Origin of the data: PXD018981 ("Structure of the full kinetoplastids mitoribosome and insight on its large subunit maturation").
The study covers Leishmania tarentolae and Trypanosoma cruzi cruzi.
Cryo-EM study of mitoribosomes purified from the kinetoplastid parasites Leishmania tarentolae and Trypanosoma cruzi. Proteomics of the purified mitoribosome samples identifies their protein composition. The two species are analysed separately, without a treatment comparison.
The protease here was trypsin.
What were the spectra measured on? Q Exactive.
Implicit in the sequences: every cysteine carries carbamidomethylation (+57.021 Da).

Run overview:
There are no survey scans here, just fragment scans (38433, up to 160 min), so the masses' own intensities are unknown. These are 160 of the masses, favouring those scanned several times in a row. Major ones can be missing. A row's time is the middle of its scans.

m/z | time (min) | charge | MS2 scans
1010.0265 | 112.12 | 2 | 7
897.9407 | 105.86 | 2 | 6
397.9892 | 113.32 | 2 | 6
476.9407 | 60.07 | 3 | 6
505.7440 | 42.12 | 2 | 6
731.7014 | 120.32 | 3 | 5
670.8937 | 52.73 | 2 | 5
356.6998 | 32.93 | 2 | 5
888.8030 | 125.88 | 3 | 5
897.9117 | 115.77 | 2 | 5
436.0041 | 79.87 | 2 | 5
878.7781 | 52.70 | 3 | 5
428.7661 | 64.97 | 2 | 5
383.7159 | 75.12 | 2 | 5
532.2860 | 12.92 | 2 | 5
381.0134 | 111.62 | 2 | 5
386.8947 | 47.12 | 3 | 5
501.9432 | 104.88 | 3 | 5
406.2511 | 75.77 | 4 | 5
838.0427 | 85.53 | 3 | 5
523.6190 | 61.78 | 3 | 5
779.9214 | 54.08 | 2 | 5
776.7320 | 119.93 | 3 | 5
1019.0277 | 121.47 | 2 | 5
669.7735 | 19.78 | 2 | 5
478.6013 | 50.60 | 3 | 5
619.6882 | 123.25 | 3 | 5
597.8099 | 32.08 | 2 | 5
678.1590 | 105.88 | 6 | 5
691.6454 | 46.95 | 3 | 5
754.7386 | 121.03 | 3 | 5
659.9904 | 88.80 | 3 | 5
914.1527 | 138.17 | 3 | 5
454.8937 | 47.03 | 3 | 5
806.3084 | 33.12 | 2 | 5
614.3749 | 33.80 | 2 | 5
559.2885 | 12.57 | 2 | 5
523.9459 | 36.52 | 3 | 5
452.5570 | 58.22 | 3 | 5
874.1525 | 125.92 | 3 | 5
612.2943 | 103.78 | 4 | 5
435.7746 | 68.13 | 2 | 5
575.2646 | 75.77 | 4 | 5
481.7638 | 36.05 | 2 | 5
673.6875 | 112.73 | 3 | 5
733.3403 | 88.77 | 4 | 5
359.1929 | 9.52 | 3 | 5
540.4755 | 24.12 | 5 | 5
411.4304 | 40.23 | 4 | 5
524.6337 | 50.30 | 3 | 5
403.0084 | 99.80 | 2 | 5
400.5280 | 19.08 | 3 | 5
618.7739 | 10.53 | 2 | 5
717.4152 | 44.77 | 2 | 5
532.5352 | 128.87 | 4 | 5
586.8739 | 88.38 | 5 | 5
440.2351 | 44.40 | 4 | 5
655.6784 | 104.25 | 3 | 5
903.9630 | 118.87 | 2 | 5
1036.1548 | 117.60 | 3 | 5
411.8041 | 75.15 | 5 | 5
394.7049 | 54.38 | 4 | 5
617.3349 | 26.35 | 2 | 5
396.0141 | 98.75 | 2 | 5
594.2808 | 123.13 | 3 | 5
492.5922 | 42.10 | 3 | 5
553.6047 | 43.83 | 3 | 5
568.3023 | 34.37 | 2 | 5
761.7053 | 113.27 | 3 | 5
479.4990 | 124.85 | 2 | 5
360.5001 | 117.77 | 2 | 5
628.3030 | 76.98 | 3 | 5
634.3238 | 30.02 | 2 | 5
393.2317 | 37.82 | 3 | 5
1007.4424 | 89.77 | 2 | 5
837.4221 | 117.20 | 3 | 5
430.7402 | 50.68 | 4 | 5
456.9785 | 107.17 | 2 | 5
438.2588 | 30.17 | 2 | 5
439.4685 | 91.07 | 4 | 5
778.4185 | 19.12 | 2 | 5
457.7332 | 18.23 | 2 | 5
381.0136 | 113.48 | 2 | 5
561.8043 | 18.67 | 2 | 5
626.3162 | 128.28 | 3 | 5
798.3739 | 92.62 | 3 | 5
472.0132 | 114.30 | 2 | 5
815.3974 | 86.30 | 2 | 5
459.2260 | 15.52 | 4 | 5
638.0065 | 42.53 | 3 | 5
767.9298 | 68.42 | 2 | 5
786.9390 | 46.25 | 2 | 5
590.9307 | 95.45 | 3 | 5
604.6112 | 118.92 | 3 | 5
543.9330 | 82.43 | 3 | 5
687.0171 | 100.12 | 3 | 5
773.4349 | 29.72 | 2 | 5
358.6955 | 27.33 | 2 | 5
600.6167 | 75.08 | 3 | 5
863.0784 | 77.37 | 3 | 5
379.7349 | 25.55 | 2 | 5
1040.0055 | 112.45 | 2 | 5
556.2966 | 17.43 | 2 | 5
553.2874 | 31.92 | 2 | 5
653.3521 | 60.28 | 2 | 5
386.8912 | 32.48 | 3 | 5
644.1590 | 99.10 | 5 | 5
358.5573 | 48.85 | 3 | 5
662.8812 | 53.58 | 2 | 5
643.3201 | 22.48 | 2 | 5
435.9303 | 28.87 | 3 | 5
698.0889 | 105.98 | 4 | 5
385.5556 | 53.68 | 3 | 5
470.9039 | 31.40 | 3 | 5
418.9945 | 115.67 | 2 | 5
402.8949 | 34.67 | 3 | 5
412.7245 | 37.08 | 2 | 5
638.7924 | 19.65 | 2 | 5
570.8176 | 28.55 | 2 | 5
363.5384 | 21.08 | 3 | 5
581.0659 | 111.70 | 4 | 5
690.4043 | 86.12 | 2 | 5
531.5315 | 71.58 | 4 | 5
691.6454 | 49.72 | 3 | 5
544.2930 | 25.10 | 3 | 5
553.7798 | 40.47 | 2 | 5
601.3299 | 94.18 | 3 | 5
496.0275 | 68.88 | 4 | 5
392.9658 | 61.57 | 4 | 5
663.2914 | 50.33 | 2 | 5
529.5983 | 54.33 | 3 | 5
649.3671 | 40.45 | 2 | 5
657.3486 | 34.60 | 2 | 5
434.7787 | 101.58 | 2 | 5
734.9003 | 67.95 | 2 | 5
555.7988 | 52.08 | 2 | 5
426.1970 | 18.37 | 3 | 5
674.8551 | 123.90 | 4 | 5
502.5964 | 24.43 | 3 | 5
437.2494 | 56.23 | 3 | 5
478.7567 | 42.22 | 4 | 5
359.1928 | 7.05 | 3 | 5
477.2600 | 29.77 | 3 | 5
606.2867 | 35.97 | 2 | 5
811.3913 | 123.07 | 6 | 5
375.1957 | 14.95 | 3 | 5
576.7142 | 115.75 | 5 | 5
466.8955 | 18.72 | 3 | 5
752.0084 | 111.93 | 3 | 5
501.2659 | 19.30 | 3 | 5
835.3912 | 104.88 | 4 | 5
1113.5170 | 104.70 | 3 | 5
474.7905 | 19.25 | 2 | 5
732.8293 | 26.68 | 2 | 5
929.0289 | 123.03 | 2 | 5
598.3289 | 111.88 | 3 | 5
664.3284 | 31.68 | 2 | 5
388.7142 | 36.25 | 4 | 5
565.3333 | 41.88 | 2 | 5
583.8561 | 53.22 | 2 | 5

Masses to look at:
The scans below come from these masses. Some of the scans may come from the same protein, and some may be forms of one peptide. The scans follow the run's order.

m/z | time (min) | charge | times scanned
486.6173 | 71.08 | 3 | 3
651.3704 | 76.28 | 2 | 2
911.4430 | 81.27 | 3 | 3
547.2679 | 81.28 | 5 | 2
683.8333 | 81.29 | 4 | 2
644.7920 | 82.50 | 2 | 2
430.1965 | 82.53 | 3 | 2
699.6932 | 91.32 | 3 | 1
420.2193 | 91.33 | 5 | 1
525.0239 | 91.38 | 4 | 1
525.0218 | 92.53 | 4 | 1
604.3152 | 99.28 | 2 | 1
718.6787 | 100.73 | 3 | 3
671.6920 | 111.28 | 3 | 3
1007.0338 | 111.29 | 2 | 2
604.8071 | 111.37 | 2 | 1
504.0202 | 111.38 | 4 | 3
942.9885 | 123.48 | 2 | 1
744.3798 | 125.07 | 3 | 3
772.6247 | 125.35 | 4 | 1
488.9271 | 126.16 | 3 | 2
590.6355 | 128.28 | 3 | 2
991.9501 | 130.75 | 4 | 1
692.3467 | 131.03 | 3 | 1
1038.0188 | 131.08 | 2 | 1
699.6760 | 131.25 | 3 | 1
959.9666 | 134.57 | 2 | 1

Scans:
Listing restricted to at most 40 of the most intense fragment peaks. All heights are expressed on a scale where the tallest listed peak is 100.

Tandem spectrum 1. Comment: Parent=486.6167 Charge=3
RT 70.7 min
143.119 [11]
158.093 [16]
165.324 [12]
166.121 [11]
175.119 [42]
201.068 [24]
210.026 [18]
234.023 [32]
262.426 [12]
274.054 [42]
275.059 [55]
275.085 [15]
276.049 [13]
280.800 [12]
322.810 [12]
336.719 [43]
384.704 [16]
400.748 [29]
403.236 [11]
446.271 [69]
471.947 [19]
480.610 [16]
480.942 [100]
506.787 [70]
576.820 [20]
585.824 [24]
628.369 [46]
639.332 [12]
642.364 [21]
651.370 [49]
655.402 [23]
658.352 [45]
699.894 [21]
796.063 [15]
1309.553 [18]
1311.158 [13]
Match: RFVIRQPDGTLR
Assignment confidence: 99%
Alternative assignments: -
From: Chromosome passenger complex (CPC) protein INCENP N terminal (ECC02_001288, A0A7J6YFJ7, Trypanosoma cruzi)
Matched peaks: y1-NH3 158.093, y1 175.119, b5++ 336.719, y7-H2O++ 384.704, b6++ 400.748, y4 446.271, p-H2O+++ 480.610, p-NH3+++ 480.942, b8++ 506.787, b10-H2O++ 576.820, b10++ 585.824, b11++ 642.364, y11++ 651.370, b5-NH3 655.402, y6 658.352

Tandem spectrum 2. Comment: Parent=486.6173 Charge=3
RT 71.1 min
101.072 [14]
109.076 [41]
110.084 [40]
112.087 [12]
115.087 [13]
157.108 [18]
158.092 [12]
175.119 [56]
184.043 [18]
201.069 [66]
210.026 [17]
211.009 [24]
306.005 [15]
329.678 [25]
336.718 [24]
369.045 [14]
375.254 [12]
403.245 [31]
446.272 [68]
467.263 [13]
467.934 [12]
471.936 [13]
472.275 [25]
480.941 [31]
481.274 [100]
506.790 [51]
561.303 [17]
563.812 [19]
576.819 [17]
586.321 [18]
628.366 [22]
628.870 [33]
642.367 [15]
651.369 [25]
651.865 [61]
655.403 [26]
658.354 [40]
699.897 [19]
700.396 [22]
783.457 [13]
Same precursor as scan 1 and at about the same time. Recurring here: that scan's b5++, b8++, b11++, y1, y4, y6 and y11++.
Match: RFVIRQPDGTLR
Assignment confidence: 99%
Alternative assignments: -
From: Chromosome passenger complex (CPC) protein INCENP N terminal (ECC02_001288, A0A7J6YFJ7, Trypanosoma cruzi)
Matched peaks: Q immonium 101.072, R-NH3 immonium 112.087, y1-H2O 157.108, y1-NH3 158.092, y1 175.119, y6++ 329.678, b5++ 336.718, a3 375.254, b3 403.245, y4 446.272, p-NH3+++ 480.941, b8++ 506.790, y5 561.303, b10-H2O++ 576.819, b11++ 642.367, y11++ 651.369, b5-NH3 655.403, y6 658.354, b6-NH3 783.457

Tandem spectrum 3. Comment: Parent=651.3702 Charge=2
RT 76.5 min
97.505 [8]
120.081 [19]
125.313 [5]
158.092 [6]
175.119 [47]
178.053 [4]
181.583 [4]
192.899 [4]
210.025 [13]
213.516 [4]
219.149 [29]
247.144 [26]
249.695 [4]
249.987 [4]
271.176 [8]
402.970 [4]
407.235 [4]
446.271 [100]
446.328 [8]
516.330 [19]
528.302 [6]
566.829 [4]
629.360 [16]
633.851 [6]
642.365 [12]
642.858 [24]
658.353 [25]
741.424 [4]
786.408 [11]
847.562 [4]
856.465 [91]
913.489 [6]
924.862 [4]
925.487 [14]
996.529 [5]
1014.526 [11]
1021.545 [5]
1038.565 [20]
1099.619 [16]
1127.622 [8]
Relative to scan 1, the neutral mass is about 156.10 Da lighter. Recurring here: that scan's y1, y4 and y6.
Match: FVIRQPDGTLR
Assignment confidence: 99%
Alternative assignments: -
From: Chromosome passenger complex (CPC) protein INCENP N terminal (ECC02_001288, A0A7J6YFJ7, Trypanosoma cruzi)
Matched peaks: F immonium 120.081, y1-NH3 158.092, y1 175.119, a2 219.149, b2 247.144, y2-NH3 271.176, y4 446.271, b4 516.330, y9++ 528.302, p-H2O++ 642.365, p-NH3++ 642.858, y6 658.353, y7 786.408, b7 856.465, b8 913.489, y8-NH3 925.487, b9-H2O 996.529, y9-NH3 1038.565, a10 1099.619, b10 1127.622

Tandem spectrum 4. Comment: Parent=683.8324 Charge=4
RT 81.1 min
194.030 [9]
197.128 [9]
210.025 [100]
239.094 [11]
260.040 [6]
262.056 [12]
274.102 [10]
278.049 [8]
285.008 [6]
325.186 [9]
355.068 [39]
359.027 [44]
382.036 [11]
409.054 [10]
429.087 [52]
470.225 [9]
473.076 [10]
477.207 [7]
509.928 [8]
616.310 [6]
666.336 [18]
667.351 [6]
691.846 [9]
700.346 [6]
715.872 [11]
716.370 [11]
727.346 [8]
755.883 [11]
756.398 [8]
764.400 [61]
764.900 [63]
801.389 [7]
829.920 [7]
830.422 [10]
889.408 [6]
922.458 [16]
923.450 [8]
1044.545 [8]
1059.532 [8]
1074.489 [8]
Match: SGEPVQQYGQMPVWTGPHRQHANK
Assignment confidence: 90%
Alternative assignments: -
From: Chromosome passenger complex (CPC) protein INCENP N terminal (ECC02_001288, A0A7J6YFJ7, Trypanosoma cruzi)
Matched peaks: b3 274.102, internal PVQ 325.186, b5 470.225, internal QQYG 477.207, y13+++ 509.928, internal PVQQY 616.310, y11++ 666.336, y12++ 715.872, y12++ iso1 716.370, y13-NH3++ 755.883, y13++ 764.400, y13++ iso1 764.900, y14++ 829.920, y14++ iso1 830.422, b8 889.408, y16++ 922.458, y9 1044.545, b10 1074.489

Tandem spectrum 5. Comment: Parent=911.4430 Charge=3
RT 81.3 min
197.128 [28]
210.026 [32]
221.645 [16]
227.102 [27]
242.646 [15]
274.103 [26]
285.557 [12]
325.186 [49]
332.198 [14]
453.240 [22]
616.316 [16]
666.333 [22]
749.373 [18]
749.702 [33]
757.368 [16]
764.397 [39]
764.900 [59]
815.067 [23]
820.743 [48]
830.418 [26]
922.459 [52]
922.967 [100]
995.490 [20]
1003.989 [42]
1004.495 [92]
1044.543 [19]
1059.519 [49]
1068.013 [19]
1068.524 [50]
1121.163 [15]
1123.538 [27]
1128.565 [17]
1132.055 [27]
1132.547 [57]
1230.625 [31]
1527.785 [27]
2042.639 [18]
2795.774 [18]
The same neutral mass as scan 4, at another charge and at about the same time. Shared peaks include that scan's b3, y9, y11++, y13++ and y16++.
Match: SGEPVQQYGQMPVWTGPHRQHANK
Assignment confidence: 90%
Alternative assignments: -
From: Chromosome passenger complex (CPC) protein INCENP N terminal (ECC02_001288, A0A7J6YFJ7, Trypanosoma cruzi)
Matched peaks: internal PV 197.128, internal EP 227.102, b3 274.103, internal PVQ 325.186, y3 332.198, y11++ 666.333, y13++ 764.397, y13++ iso1 764.900, y16++ 922.459, y16++ iso1 922.967, y17-NH3++ 995.490, y17++ 1003.989, y17++ iso1 1004.495, y9 1044.543, b19-H2O++ 1059.519, y18++ 1068.013, b19++ 1068.524, b20-H2O++ 1123.538, y10-NH3 1128.565, y19++ 1132.055, b20++ 1132.547, y13 1527.785

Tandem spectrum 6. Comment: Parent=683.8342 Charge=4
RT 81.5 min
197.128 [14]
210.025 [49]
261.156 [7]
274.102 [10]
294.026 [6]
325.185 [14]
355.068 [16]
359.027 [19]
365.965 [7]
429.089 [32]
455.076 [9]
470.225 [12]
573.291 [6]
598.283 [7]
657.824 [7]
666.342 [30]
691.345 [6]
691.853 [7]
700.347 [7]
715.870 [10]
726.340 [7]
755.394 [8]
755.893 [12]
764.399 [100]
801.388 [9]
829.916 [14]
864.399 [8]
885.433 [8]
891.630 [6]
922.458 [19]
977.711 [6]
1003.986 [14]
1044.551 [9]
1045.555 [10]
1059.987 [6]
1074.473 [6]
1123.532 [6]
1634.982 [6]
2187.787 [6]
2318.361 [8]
Same neutral mass as scan 5, in a different charge state and at about the same time. Recurring here: scan 5's b3, y9, y11++, y13++, y16++ and y17++.
Match: SGEPVQQYGQMPVWTGPHRQHANK
Assignment confidence: 99%
Alternative assignments: -
From: Chromosome passenger complex (CPC) protein INCENP N terminal (ECC02_001288, A0A7J6YFJ7, Trypanosoma cruzi)
Matched peaks: internal PV 197.128, y2 261.156, b3 274.102, internal PVQ 325.185, b5 470.225, y10++ 573.291, b6 598.283, y11-NH3++ 657.824, y11++ 666.342, y12++ 715.870, b7 726.340, y13-H2O++ 755.394, y13-NH3++ 755.893, y13++ 764.399, y14++ 829.916, y15-NH3++ 885.433, y16++ 922.458, y17++ 1003.986, y9 1044.551, y9 iso1 1045.555, b19-NH3++ 1059.987, b10 1074.473, b20-H2O++ 1123.532

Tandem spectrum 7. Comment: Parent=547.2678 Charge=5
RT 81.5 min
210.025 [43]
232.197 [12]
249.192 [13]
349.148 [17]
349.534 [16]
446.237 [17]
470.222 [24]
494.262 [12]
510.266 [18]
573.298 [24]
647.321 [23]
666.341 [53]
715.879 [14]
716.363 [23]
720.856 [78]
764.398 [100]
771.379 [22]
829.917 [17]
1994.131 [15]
The same neutral mass as scan 4, at another charge and at about the same time. Recurring here: that scan's b5, y11++, y12++, y13++ and y14++.
Match: SGEPVQQYGQMPVWTGPHRQHANK
Assignment confidence: 90%
Alternative assignments: -
From: Chromosome passenger complex (CPC) protein INCENP N terminal (ECC02_001288, A0A7J6YFJ7, Trypanosoma cruzi)
Matched peaks: internal QYG 349.148, b5 470.222, y8++ 494.262, y10++ 573.298, y11++ 666.341, y12++ 715.879, y13++ 764.398, y14++ 829.917

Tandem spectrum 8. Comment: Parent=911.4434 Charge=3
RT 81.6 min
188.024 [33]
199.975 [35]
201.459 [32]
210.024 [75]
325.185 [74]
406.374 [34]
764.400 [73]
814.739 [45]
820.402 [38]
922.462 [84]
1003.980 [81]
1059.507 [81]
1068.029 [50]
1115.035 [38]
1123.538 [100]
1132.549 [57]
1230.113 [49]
The same neutral mass as scan 6, at another charge and at about the same time. Shared peaks include that scan's y13++, y16++ and y17++.
Match: SGEPVQQYGQMPVWTGPHRQHANK
Assignment confidence: 90%
Alternative assignments: -
From: Chromosome passenger complex (CPC) protein INCENP N terminal (ECC02_001288, A0A7J6YFJ7, Trypanosoma cruzi)
Matched peaks: internal PVQ 325.185, y13++ 764.400, y16++ 922.462, y17++ 1003.980, b19-H2O++ 1059.507, y18++ 1068.029, b20-H2O++ 1123.538, b20++ 1132.549, y21++ 1230.113

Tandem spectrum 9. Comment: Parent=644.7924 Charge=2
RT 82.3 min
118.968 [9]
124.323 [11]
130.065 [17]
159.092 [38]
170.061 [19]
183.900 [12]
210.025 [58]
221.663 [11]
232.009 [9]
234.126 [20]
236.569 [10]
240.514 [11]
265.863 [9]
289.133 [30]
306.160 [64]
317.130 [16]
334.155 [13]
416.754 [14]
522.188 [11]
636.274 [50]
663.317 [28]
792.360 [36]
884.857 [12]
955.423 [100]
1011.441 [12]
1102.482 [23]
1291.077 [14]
Match: WFYESHYTR
Assignment confidence: 99%
Alternative assignments: -
From: Chromosome passenger complex (CPC) protein INCENP N terminal (ECC02_001288, A0A7J6YFJ7, Trypanosoma cruzi)
Matched peaks: W immonium 159.092, a2 306.160, b2 334.155, p-NH3++ 636.274, y5 663.317, y6 792.360, y7 955.423, y8 1102.482

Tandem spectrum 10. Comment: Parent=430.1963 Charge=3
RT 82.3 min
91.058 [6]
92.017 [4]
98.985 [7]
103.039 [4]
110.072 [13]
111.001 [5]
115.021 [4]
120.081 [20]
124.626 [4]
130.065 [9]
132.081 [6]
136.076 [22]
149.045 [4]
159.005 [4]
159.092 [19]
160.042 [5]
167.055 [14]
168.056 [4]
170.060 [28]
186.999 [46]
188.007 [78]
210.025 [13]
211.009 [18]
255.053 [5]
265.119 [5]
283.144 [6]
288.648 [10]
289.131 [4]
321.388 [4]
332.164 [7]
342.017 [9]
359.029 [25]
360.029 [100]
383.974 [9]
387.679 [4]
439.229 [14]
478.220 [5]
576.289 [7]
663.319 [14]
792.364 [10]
Match: WFYESHYTR
Assignment confidence: 99%
Alternative assignments: -
From: Chromosome passenger complex (CPC) protein INCENP N terminal (ECC02_001288, A0A7J6YFJ7, Trypanosoma cruzi)
Matched peaks: H immonium 110.072, F immonium 120.081, Y immonium 136.076, W immonium 159.092, y4++ 288.648, y5++ 332.164, y6-H2O++ 387.679, y3 439.229, y7++ 478.220, y4 576.289, y5 663.319, y6 792.364

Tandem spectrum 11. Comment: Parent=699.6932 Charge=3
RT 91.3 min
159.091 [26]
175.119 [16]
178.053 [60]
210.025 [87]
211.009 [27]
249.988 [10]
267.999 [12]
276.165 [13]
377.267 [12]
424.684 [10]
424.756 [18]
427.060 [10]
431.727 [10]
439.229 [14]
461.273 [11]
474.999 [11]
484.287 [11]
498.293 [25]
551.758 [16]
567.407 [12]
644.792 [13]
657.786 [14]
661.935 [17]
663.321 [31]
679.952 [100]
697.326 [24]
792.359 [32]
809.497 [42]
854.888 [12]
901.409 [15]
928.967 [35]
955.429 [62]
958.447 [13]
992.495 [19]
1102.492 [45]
Against scan 9, this peptide measures about 808.49 Da heavier. The peaks in common include that scan's y5, y6, y7 and y8.
Match: IQSRPVKWFYESHYTR
Assignment confidence: 99%
Alternative assignments: -
From: Chromosome passenger complex (CPC) protein INCENP N terminal (ECC02_001288, A0A7J6YFJ7, Trypanosoma cruzi)
Matched peaks: W immonium 159.091, y1 175.119, y2 276.165, y3 439.229, b8++ 498.293, y8++ 551.758, y9++ 644.792, y5 663.321, y6 792.359, b7 809.497, y7 955.429, y15++ 992.495, y8 1102.492

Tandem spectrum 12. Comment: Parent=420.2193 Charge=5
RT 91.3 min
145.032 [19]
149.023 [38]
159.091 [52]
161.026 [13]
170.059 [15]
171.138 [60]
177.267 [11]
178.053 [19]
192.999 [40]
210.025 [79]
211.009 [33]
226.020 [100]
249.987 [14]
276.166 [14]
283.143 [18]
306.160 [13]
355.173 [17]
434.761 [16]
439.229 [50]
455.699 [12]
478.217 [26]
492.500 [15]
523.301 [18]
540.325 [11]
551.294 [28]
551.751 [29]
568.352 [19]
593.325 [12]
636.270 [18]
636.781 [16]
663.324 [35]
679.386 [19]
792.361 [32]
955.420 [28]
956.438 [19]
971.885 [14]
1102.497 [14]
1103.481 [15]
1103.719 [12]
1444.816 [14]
Same neutral mass as scan 11, in a different charge state and at about the same time. Recurring here: scan 11's y2, y3, y5, y6, y7, y8 and y8++.
Match: IQSRPVKWFYESHYTR
Assignment confidence: 90%
Alternative assignments: -
From: Chromosome passenger complex (CPC) protein INCENP N terminal (ECC02_001288, A0A7J6YFJ7, Trypanosoma cruzi)
Matched peaks: W immonium 159.091, y2 276.166, y3 439.229, y7++ 478.217, y8++ 551.751, y9-NH3++ 636.270, y5 663.324, y6 792.361, y7 955.420, y8 1102.497

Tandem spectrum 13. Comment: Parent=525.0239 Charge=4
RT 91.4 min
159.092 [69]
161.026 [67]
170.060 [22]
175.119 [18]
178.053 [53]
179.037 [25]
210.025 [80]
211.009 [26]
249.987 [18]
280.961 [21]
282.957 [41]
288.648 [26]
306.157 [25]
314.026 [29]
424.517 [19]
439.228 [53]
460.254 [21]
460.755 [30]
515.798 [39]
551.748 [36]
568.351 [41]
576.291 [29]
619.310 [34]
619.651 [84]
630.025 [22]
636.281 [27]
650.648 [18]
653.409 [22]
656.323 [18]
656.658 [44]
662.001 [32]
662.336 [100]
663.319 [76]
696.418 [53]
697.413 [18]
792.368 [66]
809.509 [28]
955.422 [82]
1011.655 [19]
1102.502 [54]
Same neutral mass as scan 12, in a different charge state and at about the same time. Shared peaks include scan 12's y3, y5, y6, y7, y8 and y8++.
Match: IQSRPVKWFYESHYTR
Assignment confidence: 99%
Alternative assignments: -
From: Chromosome passenger complex (CPC) protein INCENP N terminal (ECC02_001288, A0A7J6YFJ7, Trypanosoma cruzi)
Matched peaks: W immonium 159.092, y1 175.119, y4++ 288.648, y3 439.228, y8++ 551.748, y4 576.291, y14+++ 619.310, y9-NH3++ 636.281, y15+++ 662.001, y5 663.319, y6 792.368, b7 809.509, y7 955.422, y8 1102.502

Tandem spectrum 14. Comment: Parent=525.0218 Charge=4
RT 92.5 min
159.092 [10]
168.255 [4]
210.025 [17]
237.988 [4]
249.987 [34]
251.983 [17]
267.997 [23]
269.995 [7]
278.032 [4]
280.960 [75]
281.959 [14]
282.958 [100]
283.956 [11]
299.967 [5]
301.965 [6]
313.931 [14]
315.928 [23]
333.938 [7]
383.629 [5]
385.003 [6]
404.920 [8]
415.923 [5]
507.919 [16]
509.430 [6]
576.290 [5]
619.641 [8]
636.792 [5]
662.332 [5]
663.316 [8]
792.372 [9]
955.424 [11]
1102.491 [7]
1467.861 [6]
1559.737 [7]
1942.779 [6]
The same neutral mass as scan 11, in a different charge state. Recurring here: scan 11's y5, y6, y7 and y8.
Match: IQSRPVKWFYESHYTR
Assignment confidence: 90%
Alternative assignments: -
From: Chromosome passenger complex (CPC) protein INCENP N terminal (ECC02_001288, A0A7J6YFJ7, Trypanosoma cruzi)
Matched peaks: W immonium 159.092, y4 576.290, y5 663.316, y6 792.372, y7 955.424, y8 1102.491

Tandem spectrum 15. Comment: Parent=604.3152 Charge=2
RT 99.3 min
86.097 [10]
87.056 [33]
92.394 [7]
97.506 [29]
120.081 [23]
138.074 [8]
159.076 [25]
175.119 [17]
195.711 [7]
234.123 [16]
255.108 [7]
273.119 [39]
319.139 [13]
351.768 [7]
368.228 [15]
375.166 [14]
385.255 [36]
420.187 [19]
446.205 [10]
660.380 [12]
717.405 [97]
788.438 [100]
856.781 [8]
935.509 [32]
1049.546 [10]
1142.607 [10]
Match: TGNFAGFQPLR
Assignment confidence: 99%
Alternative assignments: -
From: Chromosome passenger complex (CPC) protein INCENP N terminal (ECC02_001288, A0A7J6YFJ7, Trypanosoma cruzi)
Matched peaks: L/I immonium 86.097, N immonium 87.056, F immonium 120.081, b2 159.076, y1 175.119, b3-H2O 255.108, b3 273.119, internal GNF 319.139, y3-NH3 368.228, y3 385.255, b4 420.187, y5 660.380, y6 717.405, y7 788.438, y8 935.509, y9 1049.546

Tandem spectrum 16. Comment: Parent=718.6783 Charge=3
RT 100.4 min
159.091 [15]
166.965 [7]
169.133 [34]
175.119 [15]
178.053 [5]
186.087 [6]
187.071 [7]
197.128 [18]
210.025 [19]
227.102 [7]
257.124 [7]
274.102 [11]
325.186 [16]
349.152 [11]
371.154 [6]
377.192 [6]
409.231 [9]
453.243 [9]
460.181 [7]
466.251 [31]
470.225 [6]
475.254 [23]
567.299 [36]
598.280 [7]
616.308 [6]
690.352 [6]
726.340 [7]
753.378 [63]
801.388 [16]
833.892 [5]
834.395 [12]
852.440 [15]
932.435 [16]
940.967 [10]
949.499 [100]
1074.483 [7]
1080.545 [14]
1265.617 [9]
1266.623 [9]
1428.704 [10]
Relative to scan 4, this peptide measures about 578.29 Da lighter. Shared peaks include scan 4's b3, b5 and b10. Moved by the same mass, divided by the ion's charge: scan 4's y9 to 466.251 (y4 here), y11++ to 377.192 (y6++ here), y13++ to 475.254 (y8++ here).
Match: SGEPVQQYGQMPVWTGPHR
Assignment confidence: 99%
Alternative assignments: -
From: Chromosome passenger complex (CPC) protein INCENP N terminal (ECC02_001288, A0A7J6YFJ7, Trypanosoma cruzi)
Matched peaks: W immonium 159.091, internal PV-CO 169.133, y1 175.119, internal GQ 186.087, internal GE 187.071, internal PV 197.128, internal EP 227.102, internal QQ 257.124, b3 274.102, internal PVQ 325.186, internal QYG 349.152, b4 371.154, y6++ 377.192, y3 409.231, internal PVQQ 453.243, y4 466.251, b5 470.225, y8++ 475.254, y5 567.299, b6 598.280, internal PVQQY 616.308, b7 726.340, y6 753.378, y14-H2O++ 833.892, y14-NH3++ 834.395, y7 852.440, y16++ 940.967, y8 949.499, b10 1074.483, y9 1080.545, y11 1265.617, y11 iso1 1266.623

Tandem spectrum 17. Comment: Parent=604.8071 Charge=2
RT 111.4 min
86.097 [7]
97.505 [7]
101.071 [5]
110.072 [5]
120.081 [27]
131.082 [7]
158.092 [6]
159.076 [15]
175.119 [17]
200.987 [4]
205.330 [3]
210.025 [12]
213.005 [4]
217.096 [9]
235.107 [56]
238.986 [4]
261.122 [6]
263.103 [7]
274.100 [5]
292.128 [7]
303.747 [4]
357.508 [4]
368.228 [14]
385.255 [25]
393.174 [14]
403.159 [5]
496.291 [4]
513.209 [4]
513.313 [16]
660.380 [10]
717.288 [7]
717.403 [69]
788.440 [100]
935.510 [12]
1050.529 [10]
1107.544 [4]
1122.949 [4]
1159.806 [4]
Relative to scan 15, this peptide measures about 0.98 Da heavier. Recurring here: scan 15's b2, y1, y3, y5, y6, y7 and y8. Shifted by that mass: that scan's b3 to 274.100, y9 to 1050.529.
Match: TGN[+0.9840]FAGFQPLR
Assignment confidence: 99%
Alternative assignments: -
From: Chromosome passenger complex (CPC) protein INCENP N terminal (ECC02_001288, A0A7J6YFJ7, Trypanosoma cruzi)
Matched peaks: L/I immonium 86.097, Q immonium 101.071, F immonium 120.081, a2 131.082, y1-NH3 158.092, b2 159.076, y1 175.119, internal N[+0.9840]F-CO 235.107, internal N[+0.9840]F 263.103, b3 274.100, y3-NH3 368.228, y3 385.255, b4-H2O 403.159, y4-NH3 496.291, y4 513.313, y5 660.380, y6 717.403, y7 788.440, y8 935.510, y9 1050.529, y10 1107.544

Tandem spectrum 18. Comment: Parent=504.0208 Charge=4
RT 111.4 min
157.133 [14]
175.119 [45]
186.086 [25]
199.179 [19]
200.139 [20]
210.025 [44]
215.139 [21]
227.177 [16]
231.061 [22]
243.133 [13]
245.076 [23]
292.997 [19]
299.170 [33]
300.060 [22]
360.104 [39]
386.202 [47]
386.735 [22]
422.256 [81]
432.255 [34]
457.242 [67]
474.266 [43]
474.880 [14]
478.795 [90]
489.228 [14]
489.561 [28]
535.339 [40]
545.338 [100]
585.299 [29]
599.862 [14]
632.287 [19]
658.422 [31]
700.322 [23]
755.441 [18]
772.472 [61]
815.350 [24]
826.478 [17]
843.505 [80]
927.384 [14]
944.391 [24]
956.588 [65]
Match: KGEAAQDDEILANIIKER
Assignment confidence: 99%
Alternative assignments: -
From: Chromosome passenger complex (CPC) protein INCENP N terminal (ECC02_001288, A0A7J6YFJ7, Trypanosoma cruzi)
Matched peaks: y1 175.119, internal AN 186.086, internal IL-CO 199.179, internal EI-CO 215.139, internal IL 227.177, internal DD 231.061, internal EI 243.133, internal DE 245.076, internal LAN 299.170, internal DDE 360.104, b4 386.202, y6++ 386.735, y7++ 422.256, y3 432.255, b5 457.242, y8++ 478.795, y9++ 535.339, y4 545.338, b6 585.299, y10++ 599.862, y5 658.422, b7 700.322, y6-NH3 755.441, y6 772.472, b8 815.350, y7-NH3 826.478, y7 843.505, b9 944.391, y8 956.588

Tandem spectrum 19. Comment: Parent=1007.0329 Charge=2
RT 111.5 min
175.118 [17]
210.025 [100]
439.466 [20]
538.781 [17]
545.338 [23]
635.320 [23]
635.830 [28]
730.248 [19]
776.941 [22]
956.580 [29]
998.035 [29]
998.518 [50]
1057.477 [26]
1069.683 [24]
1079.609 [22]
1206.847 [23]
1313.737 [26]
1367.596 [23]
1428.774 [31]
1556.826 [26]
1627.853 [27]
Same neutral mass as scan 18, in a different charge state and at about the same time. Recurring here: scan 18's y1, y4 and y8.
Match: KGEAAQDDEILANIIKER
Assignment confidence: 90%
Alternative assignments: -
From: Chromosome passenger complex (CPC) protein INCENP N terminal (ECC02_001288, A0A7J6YFJ7, Trypanosoma cruzi)
Matched peaks: y1 175.118, y4 545.338, y8 956.580, p-H2O++ 998.035, p-NH3++ 998.518, b10 1057.477, y9 1069.683, y11 1313.737, y12 1428.774, y13 1556.826, y14 1627.853

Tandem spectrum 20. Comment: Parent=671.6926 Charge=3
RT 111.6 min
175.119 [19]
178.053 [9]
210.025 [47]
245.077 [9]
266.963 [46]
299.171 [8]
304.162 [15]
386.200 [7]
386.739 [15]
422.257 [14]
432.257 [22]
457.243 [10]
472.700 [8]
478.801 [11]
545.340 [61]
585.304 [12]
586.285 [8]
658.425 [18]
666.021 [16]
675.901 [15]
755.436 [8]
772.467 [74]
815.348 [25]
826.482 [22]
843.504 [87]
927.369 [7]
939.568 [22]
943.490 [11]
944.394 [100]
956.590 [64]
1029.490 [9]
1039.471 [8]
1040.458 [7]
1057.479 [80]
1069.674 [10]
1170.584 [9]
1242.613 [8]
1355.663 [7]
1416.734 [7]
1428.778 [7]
Same neutral mass as scan 18, at another charge and at about the same time. Shared peaks include scan 18's y4, y5, y6, y6++, y7, y7++, y8 and y8++.
Match: KGEAAQDDEILANIIKER
Assignment confidence: 99%
Alternative assignments: -
From: Chromosome passenger complex (CPC) protein INCENP N terminal (ECC02_001288, A0A7J6YFJ7, Trypanosoma cruzi)
Matched peaks: y1 175.119, internal DE 245.077, internal LAN 299.171, y2 304.162, b4 386.200, y6++ 386.739, y7++ 422.257, y3 432.257, b5 457.243, b9++ 472.700, y8++ 478.801, y4 545.340, b6 585.304, y5 658.425, p-NH3+++ 666.021, y6-NH3 755.436, y6 772.467, b8 815.348, y7-NH3 826.482, y7 843.504, b9-NH3 927.369, y8-NH3 939.568, b9 944.394, y8 956.590, a10 1029.490, b10-H2O 1039.471, b10-NH3 1040.458, b10 1057.479, y9 1069.674, b13 1355.663, y12 1428.778

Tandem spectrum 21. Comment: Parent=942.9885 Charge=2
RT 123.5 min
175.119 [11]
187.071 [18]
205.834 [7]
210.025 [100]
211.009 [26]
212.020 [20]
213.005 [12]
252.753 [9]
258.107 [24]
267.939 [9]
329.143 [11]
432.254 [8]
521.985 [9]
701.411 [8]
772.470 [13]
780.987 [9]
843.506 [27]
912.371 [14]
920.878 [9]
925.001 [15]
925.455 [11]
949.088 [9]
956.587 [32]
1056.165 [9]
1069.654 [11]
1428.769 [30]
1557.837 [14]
Against scan 19, this peptide measures about 128.09 Da lighter. Recurring here: that scan's y1, y8 and y12.
Match: GEAAQDDEILANIIKER
Assignment confidence: 99%
Alternative assignments: -
From: Chromosome passenger complex (CPC) protein INCENP N terminal (ECC02_001288, A0A7J6YFJ7, Trypanosoma cruzi)
Matched peaks: y1 175.119, b2 187.071, b3 258.107, b4 329.143, y3 432.254, y6 772.470, y7 843.506, b9-NH3 912.371, y8 956.587, y9 1069.654, y12 1428.769

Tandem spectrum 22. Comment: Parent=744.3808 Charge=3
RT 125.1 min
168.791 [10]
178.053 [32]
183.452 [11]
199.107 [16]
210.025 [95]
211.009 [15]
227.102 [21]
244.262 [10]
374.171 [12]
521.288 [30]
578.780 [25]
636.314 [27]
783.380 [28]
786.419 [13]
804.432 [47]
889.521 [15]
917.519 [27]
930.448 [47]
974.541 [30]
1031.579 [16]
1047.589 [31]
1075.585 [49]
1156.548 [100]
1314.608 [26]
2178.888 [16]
Match: RIAFQTSLGTPEFFDMSKR
Assignment confidence: 90%
Alternative assignments: -
From: Chromosome passenger complex (CPC) protein INCENP N terminal (ECC02_001288, A0A7J6YFJ7, Trypanosoma cruzi)
Matched peaks: internal TP 199.107, internal PE 227.102, internal PEF 374.171, y4 521.288, y9++ 578.780, y5 636.314, y6 783.380, b7-H2O 786.419, b7 804.432, a8 889.521, b8 917.519, y7 930.448, b9 974.541, a10 1047.589, b10 1075.585, y9 1156.548, y11 1314.608

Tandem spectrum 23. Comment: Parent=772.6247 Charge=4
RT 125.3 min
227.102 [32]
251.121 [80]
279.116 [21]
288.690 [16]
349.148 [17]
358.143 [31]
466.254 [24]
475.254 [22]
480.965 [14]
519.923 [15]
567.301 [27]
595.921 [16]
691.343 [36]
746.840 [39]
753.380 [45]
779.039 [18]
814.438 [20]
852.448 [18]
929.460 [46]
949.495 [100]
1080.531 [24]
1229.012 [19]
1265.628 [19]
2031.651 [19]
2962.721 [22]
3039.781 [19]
Against scan 16, this peptide measures about 933.46 Da heavier. The peaks in common include that scan's y4, y5, y6, y7, y8, y8++, y9 and y11.
Match: MFPEMIGKSGEPVQQYGQMPVWTGPHR
Assignment confidence: 90%
Alternative assignments: -
From: Chromosome passenger complex (CPC) protein INCENP N terminal (ECC02_001288, A0A7J6YFJ7, Trypanosoma cruzi)
Matched peaks: internal PE 227.102, a2 251.121, b2 279.116, internal QYG 349.148, internal PEM 358.143, y4 466.254, y8++ 475.254, y5 567.301, y6 753.380, y7 852.448, y8 949.495, y9 1080.531, y11 1265.628

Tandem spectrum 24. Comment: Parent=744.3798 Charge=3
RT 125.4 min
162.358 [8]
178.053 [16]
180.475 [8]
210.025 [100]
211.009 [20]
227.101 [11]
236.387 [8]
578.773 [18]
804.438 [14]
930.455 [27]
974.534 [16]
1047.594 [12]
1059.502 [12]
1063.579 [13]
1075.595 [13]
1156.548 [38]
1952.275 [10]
Same precursor as scan 22 and at about the same time. Recurring here: scan 22's b7, b9, b10, y7, y9 and y9++.
Match: RIAFQTSLGTPEFFDMSKR
Assignment confidence: 90%
Alternative assignments: -
From: Chromosome passenger complex (CPC) protein INCENP N terminal (ECC02_001288, A0A7J6YFJ7, Trypanosoma cruzi)
Matched peaks: internal PE 227.101, y9++ 578.773, b7 804.438, y7 930.455, b9 974.534, a10 1047.594, y8 1059.502, b10 1075.595, y9 1156.548

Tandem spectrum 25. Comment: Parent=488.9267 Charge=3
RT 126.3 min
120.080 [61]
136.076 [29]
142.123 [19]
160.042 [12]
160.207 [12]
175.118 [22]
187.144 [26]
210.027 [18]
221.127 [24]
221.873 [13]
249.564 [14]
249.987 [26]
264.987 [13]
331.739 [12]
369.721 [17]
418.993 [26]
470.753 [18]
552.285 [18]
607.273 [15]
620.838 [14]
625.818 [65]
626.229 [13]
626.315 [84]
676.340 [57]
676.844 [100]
Match: ITFYSDRFLFR
Assignment confidence: 99%
Alternative assignments: -
From: Chromosome passenger complex (CPC) protein INCENP N terminal (ECC02_001288, A0A7J6YFJ7, Trypanosoma cruzi)
Matched peaks: F immonium 120.080, Y immonium 136.076, y1 175.118, a2 187.144, y5++ 369.721, y7++ 470.753, y8++ 552.285, y9++ 625.818, y9++ iso1 626.315, y10++ 676.340

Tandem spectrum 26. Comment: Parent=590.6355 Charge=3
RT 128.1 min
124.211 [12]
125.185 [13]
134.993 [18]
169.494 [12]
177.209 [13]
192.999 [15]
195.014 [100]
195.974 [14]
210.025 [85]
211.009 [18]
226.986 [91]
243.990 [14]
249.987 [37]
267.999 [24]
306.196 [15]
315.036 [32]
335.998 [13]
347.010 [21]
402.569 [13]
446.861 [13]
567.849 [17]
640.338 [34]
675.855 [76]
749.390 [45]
Match: TGNFAGFQPLRFMQR
Assignment confidence: 60%
Alternative assignments: -
From: Chromosome passenger complex (CPC) protein INCENP N terminal (ECC02_001288, A0A7J6YFJ7, Trypanosoma cruzi), if the peptide is right
Matched peaks: y10++ 640.338, y11++ 675.855, y12++ 749.390

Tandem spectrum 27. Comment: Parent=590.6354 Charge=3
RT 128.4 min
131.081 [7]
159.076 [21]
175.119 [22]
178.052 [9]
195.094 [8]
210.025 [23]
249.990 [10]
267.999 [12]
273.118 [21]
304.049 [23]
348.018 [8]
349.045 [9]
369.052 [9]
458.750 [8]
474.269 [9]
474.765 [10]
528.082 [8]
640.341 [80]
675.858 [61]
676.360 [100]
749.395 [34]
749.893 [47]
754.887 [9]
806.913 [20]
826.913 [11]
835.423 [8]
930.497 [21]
Relative to scan 15, this peptide measures about 562.27 Da heavier. Shared peaks include scan 15's b2, b3 and y1.
Match: TGNFAGFQPLRFMQR
Assignment confidence: 90%
Alternative assignments: -
From: Chromosome passenger complex (CPC) protein INCENP N terminal (ECC02_001288, A0A7J6YFJ7, Trypanosoma cruzi)
Matched peaks: a2 131.081, b2 159.076, y1 175.119, b3 273.118, y7++ 474.269, y10++ 640.341, y11++ 675.858, y11++ iso1 676.360, y12++ 749.395, y12++ iso1 749.893, y7-NH3 930.497

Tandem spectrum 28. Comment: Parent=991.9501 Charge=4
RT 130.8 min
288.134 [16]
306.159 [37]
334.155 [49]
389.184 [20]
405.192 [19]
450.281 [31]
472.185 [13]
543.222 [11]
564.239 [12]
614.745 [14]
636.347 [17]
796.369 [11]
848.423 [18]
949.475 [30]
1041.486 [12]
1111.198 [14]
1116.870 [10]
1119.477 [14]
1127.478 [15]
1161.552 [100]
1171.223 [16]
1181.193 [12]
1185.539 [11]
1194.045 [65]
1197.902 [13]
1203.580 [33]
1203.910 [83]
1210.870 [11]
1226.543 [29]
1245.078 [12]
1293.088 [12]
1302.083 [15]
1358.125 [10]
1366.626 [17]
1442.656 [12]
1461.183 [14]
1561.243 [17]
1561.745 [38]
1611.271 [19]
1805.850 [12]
Match: FWAPNMEWGIENTPSQEQYQEHVPDTPDADFRK isolated at M+2
Assignment confidence: 50%
Alternative assignments: FWAPNMEWGIEN[+0.9840]TPSQEQYQEHVPDTPDADFRK isolated at M+1, 35%
From: Chromosome passenger complex (CPC) protein INCENP N terminal (ECC02_001288, A0A7J6YFJ7, Trypanosoma cruzi)
Matched peaks, taking the likeliest candidate: a2 306.159, b2 334.155, b3 405.192, y3 450.281, internal PNME 472.185, y5 636.347, y20+++ 796.369, y7 848.423, y8 949.475, b9 1119.477, y10 1161.552, y20-NH3++ 1185.539, y20++ 1194.045, y22-NH3++ 1293.088, y25-NH3++ 1442.656

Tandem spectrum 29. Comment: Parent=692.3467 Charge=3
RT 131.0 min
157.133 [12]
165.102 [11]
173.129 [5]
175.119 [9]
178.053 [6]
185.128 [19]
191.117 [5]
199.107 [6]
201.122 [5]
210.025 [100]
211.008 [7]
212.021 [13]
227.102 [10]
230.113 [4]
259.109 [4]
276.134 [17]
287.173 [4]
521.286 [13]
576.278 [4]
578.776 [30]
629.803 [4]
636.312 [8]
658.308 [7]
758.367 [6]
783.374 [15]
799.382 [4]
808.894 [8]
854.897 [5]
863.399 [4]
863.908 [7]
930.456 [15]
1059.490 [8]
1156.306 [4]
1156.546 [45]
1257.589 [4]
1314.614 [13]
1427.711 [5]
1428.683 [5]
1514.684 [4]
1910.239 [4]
Against scan 24, this peptide measures about 156.10 Da lighter. Shared peaks include that scan's y7, y8, y9 and y9++.
Match: IAFQTSLGTPEFFDMSKR
Assignment confidence: 99%
Alternative assignments: -
From: Chromosome passenger complex (CPC) protein INCENP N terminal (ECC02_001288, A0A7J6YFJ7, Trypanosoma cruzi)
Matched peaks: a2 157.133, internal SL-CO 173.129, y1 175.119, b2 185.128, internal TP 199.107, internal SL 201.122, internal PE 227.102, internal QT 230.113, internal FQ 276.134, y4 521.286, y9++ 578.776, y5 636.312, y6 783.374, y14-H2O++ 799.382, y15-NH3++ 863.908, y7 930.456, y8 1059.490, y9 1156.546, y10 1257.589, y11 1314.614

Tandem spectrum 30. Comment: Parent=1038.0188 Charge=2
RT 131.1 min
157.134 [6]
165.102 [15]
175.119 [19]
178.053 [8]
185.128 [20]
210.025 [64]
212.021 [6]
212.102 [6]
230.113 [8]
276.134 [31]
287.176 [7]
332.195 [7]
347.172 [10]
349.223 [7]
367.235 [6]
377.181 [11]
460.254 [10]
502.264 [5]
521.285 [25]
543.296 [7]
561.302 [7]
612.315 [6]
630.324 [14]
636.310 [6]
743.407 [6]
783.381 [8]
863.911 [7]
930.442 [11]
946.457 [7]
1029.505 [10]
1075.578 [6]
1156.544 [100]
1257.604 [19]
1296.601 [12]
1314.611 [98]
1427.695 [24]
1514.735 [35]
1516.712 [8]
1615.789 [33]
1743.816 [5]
The same neutral mass as scan 29, in a different charge state and at about the same time. Recurring here: scan 29's b2, y1, y4, y5, y6, y7, y9 and y11.
Match: IAFQTSLGTPEFFDMSKR
Assignment confidence: 99%
Alternative assignments: -
From: Chromosome passenger complex (CPC) protein INCENP N terminal (ECC02_001288, A0A7J6YFJ7, Trypanosoma cruzi)
Matched peaks: a2 157.134, y1 175.119, b2 185.128, internal QT-H2O 212.102, internal QT 230.113, internal FQ 276.134, b3 332.195, internal AFQ 347.172, internal FQT 377.181, b4 460.254, y4 521.285, b5-H2O 543.296, b5 561.302, b6-H2O 630.324, y5 636.310, b7-H2O 743.407, y6 783.381, y15-NH3++ 863.911, y7 930.442, p-NH3++ 1029.505, y9 1156.544, y11-H2O 1296.601, y11 1314.611, y12 1427.695, y13 1514.735, y14 1615.789, y15 1743.816

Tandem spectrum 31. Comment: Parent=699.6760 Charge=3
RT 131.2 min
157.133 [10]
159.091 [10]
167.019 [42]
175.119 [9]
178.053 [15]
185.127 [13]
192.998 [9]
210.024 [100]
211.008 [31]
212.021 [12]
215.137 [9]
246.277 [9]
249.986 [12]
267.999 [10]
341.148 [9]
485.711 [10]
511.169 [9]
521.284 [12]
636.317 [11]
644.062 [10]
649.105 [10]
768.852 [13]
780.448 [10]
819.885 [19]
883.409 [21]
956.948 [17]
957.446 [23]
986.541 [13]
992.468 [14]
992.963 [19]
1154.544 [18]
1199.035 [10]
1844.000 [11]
Match: IAFQTSLGTPEFFDMSKR with a sodium ion in place of a proton (+21.982 Da) (unlocalised)
Assignment confidence: 40%
Alternative assignments: -
From: Chromosome passenger complex (CPC) protein INCENP N terminal (ECC02_001288, A0A7J6YFJ7, Trypanosoma cruzi), if the peptide is right
Matched peaks: a2 157.133, y1 175.119, b2 185.127, y4 521.284, y5 636.317, y13++ 768.852, y15++ 883.409, y16++ 956.948, y16++ iso1 957.446, y17++ 992.468, y17++ iso1 992.963

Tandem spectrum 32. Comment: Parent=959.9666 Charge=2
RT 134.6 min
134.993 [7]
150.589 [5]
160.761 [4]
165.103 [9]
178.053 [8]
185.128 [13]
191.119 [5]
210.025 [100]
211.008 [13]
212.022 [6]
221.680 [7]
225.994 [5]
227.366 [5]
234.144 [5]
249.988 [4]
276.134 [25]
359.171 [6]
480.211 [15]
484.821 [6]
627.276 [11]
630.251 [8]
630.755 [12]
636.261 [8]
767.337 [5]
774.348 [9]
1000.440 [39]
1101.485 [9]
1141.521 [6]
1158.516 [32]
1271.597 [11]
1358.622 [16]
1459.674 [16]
Relative to scan 29, this peptide measures about 156.10 Da lighter. Recurring here: scan 29's b2. Moved by the same mass: scan 29's y5 to 480.211 (y4 here), y6 to 627.276 (y5 here), y7 to 774.348 (y6 here), y9 to 1000.440 (y8 here), y10 to 1101.485 (y9 here).
Match: IAFQTSLGTPEFFDMSK
Assignment confidence: 99%
Alternative assignments: -
From: Chromosome passenger complex (CPC) protein INCENP N terminal (ECC02_001288, A0A7J6YFJ7, Trypanosoma cruzi)
Matched peaks: b2 185.128, y2 234.144, internal FQ 276.134, y4 480.211, y5 627.276, internal PEFFD 636.261, y6 774.348, y8 1000.440, y9 1101.485, y10 1158.516, y11 1271.597, y12 1358.622, y13 1459.674

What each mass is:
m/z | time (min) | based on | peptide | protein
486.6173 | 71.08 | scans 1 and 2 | RFVIRQPDGTLR | Chromosome passenger complex (CPC) protein INCENP N terminal (A0A7J6YFJ7)
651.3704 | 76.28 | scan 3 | FVIRQPDGTLR | Chromosome passenger complex (CPC) protein INCENP N terminal (A0A7J6YFJ7)
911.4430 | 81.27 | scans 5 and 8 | SGEPVQQYGQMPVWTGPHRQHANK | Chromosome passenger complex (CPC) protein INCENP N terminal (A0A7J6YFJ7)
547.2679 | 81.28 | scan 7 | SGEPVQQYGQMPVWTGPHRQHANK | Chromosome passenger complex (CPC) protein INCENP N terminal (A0A7J6YFJ7)
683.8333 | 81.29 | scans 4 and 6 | SGEPVQQYGQMPVWTGPHRQHANK | Chromosome passenger complex (CPC) protein INCENP N terminal (A0A7J6YFJ7)
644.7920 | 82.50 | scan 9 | WFYESHYTR | Chromosome passenger complex (CPC) protein INCENP N terminal (A0A7J6YFJ7)
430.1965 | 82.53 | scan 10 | WFYESHYTR | Chromosome passenger complex (CPC) protein INCENP N terminal (A0A7J6YFJ7)
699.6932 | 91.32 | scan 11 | IQSRPVKWFYESHYTR | Chromosome passenger complex (CPC) protein INCENP N terminal (A0A7J6YFJ7)
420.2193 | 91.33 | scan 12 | IQSRPVKWFYESHYTR | Chromosome passenger complex (CPC) protein INCENP N terminal (A0A7J6YFJ7)
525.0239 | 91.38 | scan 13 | IQSRPVKWFYESHYTR | Chromosome passenger complex (CPC) protein INCENP N terminal (A0A7J6YFJ7)
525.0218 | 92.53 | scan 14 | IQSRPVKWFYESHYTR | Chromosome passenger complex (CPC) protein INCENP N terminal (A0A7J6YFJ7)
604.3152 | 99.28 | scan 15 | TGNFAGFQPLR | Chromosome passenger complex (CPC) protein INCENP N terminal (A0A7J6YFJ7)
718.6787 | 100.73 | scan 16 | SGEPVQQYGQMPVWTGPHR | Chromosome passenger complex (CPC) protein INCENP N terminal (A0A7J6YFJ7)
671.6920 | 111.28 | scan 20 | KGEAAQDDEILANIIKER | Chromosome passenger complex (CPC) protein INCENP N terminal (A0A7J6YFJ7)
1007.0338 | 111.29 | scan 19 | KGEAAQDDEILANIIKER | Chromosome passenger complex (CPC) protein INCENP N terminal (A0A7J6YFJ7)
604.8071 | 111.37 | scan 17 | TGN[+0.9840]FAGFQPLR | Chromosome passenger complex (CPC) protein INCENP N terminal (A0A7J6YFJ7)
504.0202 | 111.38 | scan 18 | KGEAAQDDEILANIIKER | Chromosome passenger complex (CPC) protein INCENP N terminal (A0A7J6YFJ7)
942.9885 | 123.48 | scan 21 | GEAAQDDEILANIIKER | Chromosome passenger complex (CPC) protein INCENP N terminal (A0A7J6YFJ7)
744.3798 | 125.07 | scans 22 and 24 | RIAFQTSLGTPEFFDMSKR | Chromosome passenger complex (CPC) protein INCENP N terminal (A0A7J6YFJ7)
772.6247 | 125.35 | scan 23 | MFPEMIGKSGEPVQQYGQMPVWTGPHR | Chromosome passenger complex (CPC) protein INCENP N terminal (A0A7J6YFJ7)
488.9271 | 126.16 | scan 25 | ITFYSDRFLFR | Chromosome passenger complex (CPC) protein INCENP N terminal (A0A7J6YFJ7)
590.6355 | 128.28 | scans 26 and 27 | TGNFAGFQPLRFMQR | Chromosome passenger complex (CPC) protein INCENP N terminal (A0A7J6YFJ7)
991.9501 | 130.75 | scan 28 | FWAPNMEWGIENTPSQEQYQEHVPDTPDADFRK isolated at M+2 (uncertain) | Chromosome passenger complex (CPC) protein INCENP N terminal (A0A7J6YFJ7)
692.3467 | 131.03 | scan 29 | IAFQTSLGTPEFFDMSKR | Chromosome passenger complex (CPC) protein INCENP N terminal (A0A7J6YFJ7)
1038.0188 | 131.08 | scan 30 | IAFQTSLGTPEFFDMSKR | Chromosome passenger complex (CPC) protein INCENP N terminal (A0A7J6YFJ7)
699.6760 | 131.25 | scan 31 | IAFQTSLGTPEFFDMSKR, carrying a sodium ion in place of a proton (+21.982 Da) at an undetermined site (only a guess) | Chromosome passenger complex (CPC) protein INCENP N terminal (A0A7J6YFJ7), if the peptide is right
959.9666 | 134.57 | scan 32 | IAFQTSLGTPEFFDMSK | Chromosome passenger complex (CPC) protein INCENP N terminal (A0A7J6YFJ7)

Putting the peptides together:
- Scans 1, 2, 3, 4, 5, 6, 7, 8, 9, 10, 11, 12, 13, 14, 15, 16, 17, 18, 19, 20, 21, 22, 23, 24, 25, 27, 28, 29, 30 and 32: 16 peptides of Chromosome passenger complex (CPC) protein INCENP N terminal (ECC02_001288, A0A7J6YFJ7, Trypanosoma cruzi). These scans cover residues 139-156, 235-253, 354-364, 407-438, 471-482, 503-535 and 539-569 of its 603 residues. Scans 26 and 31 may belong here too.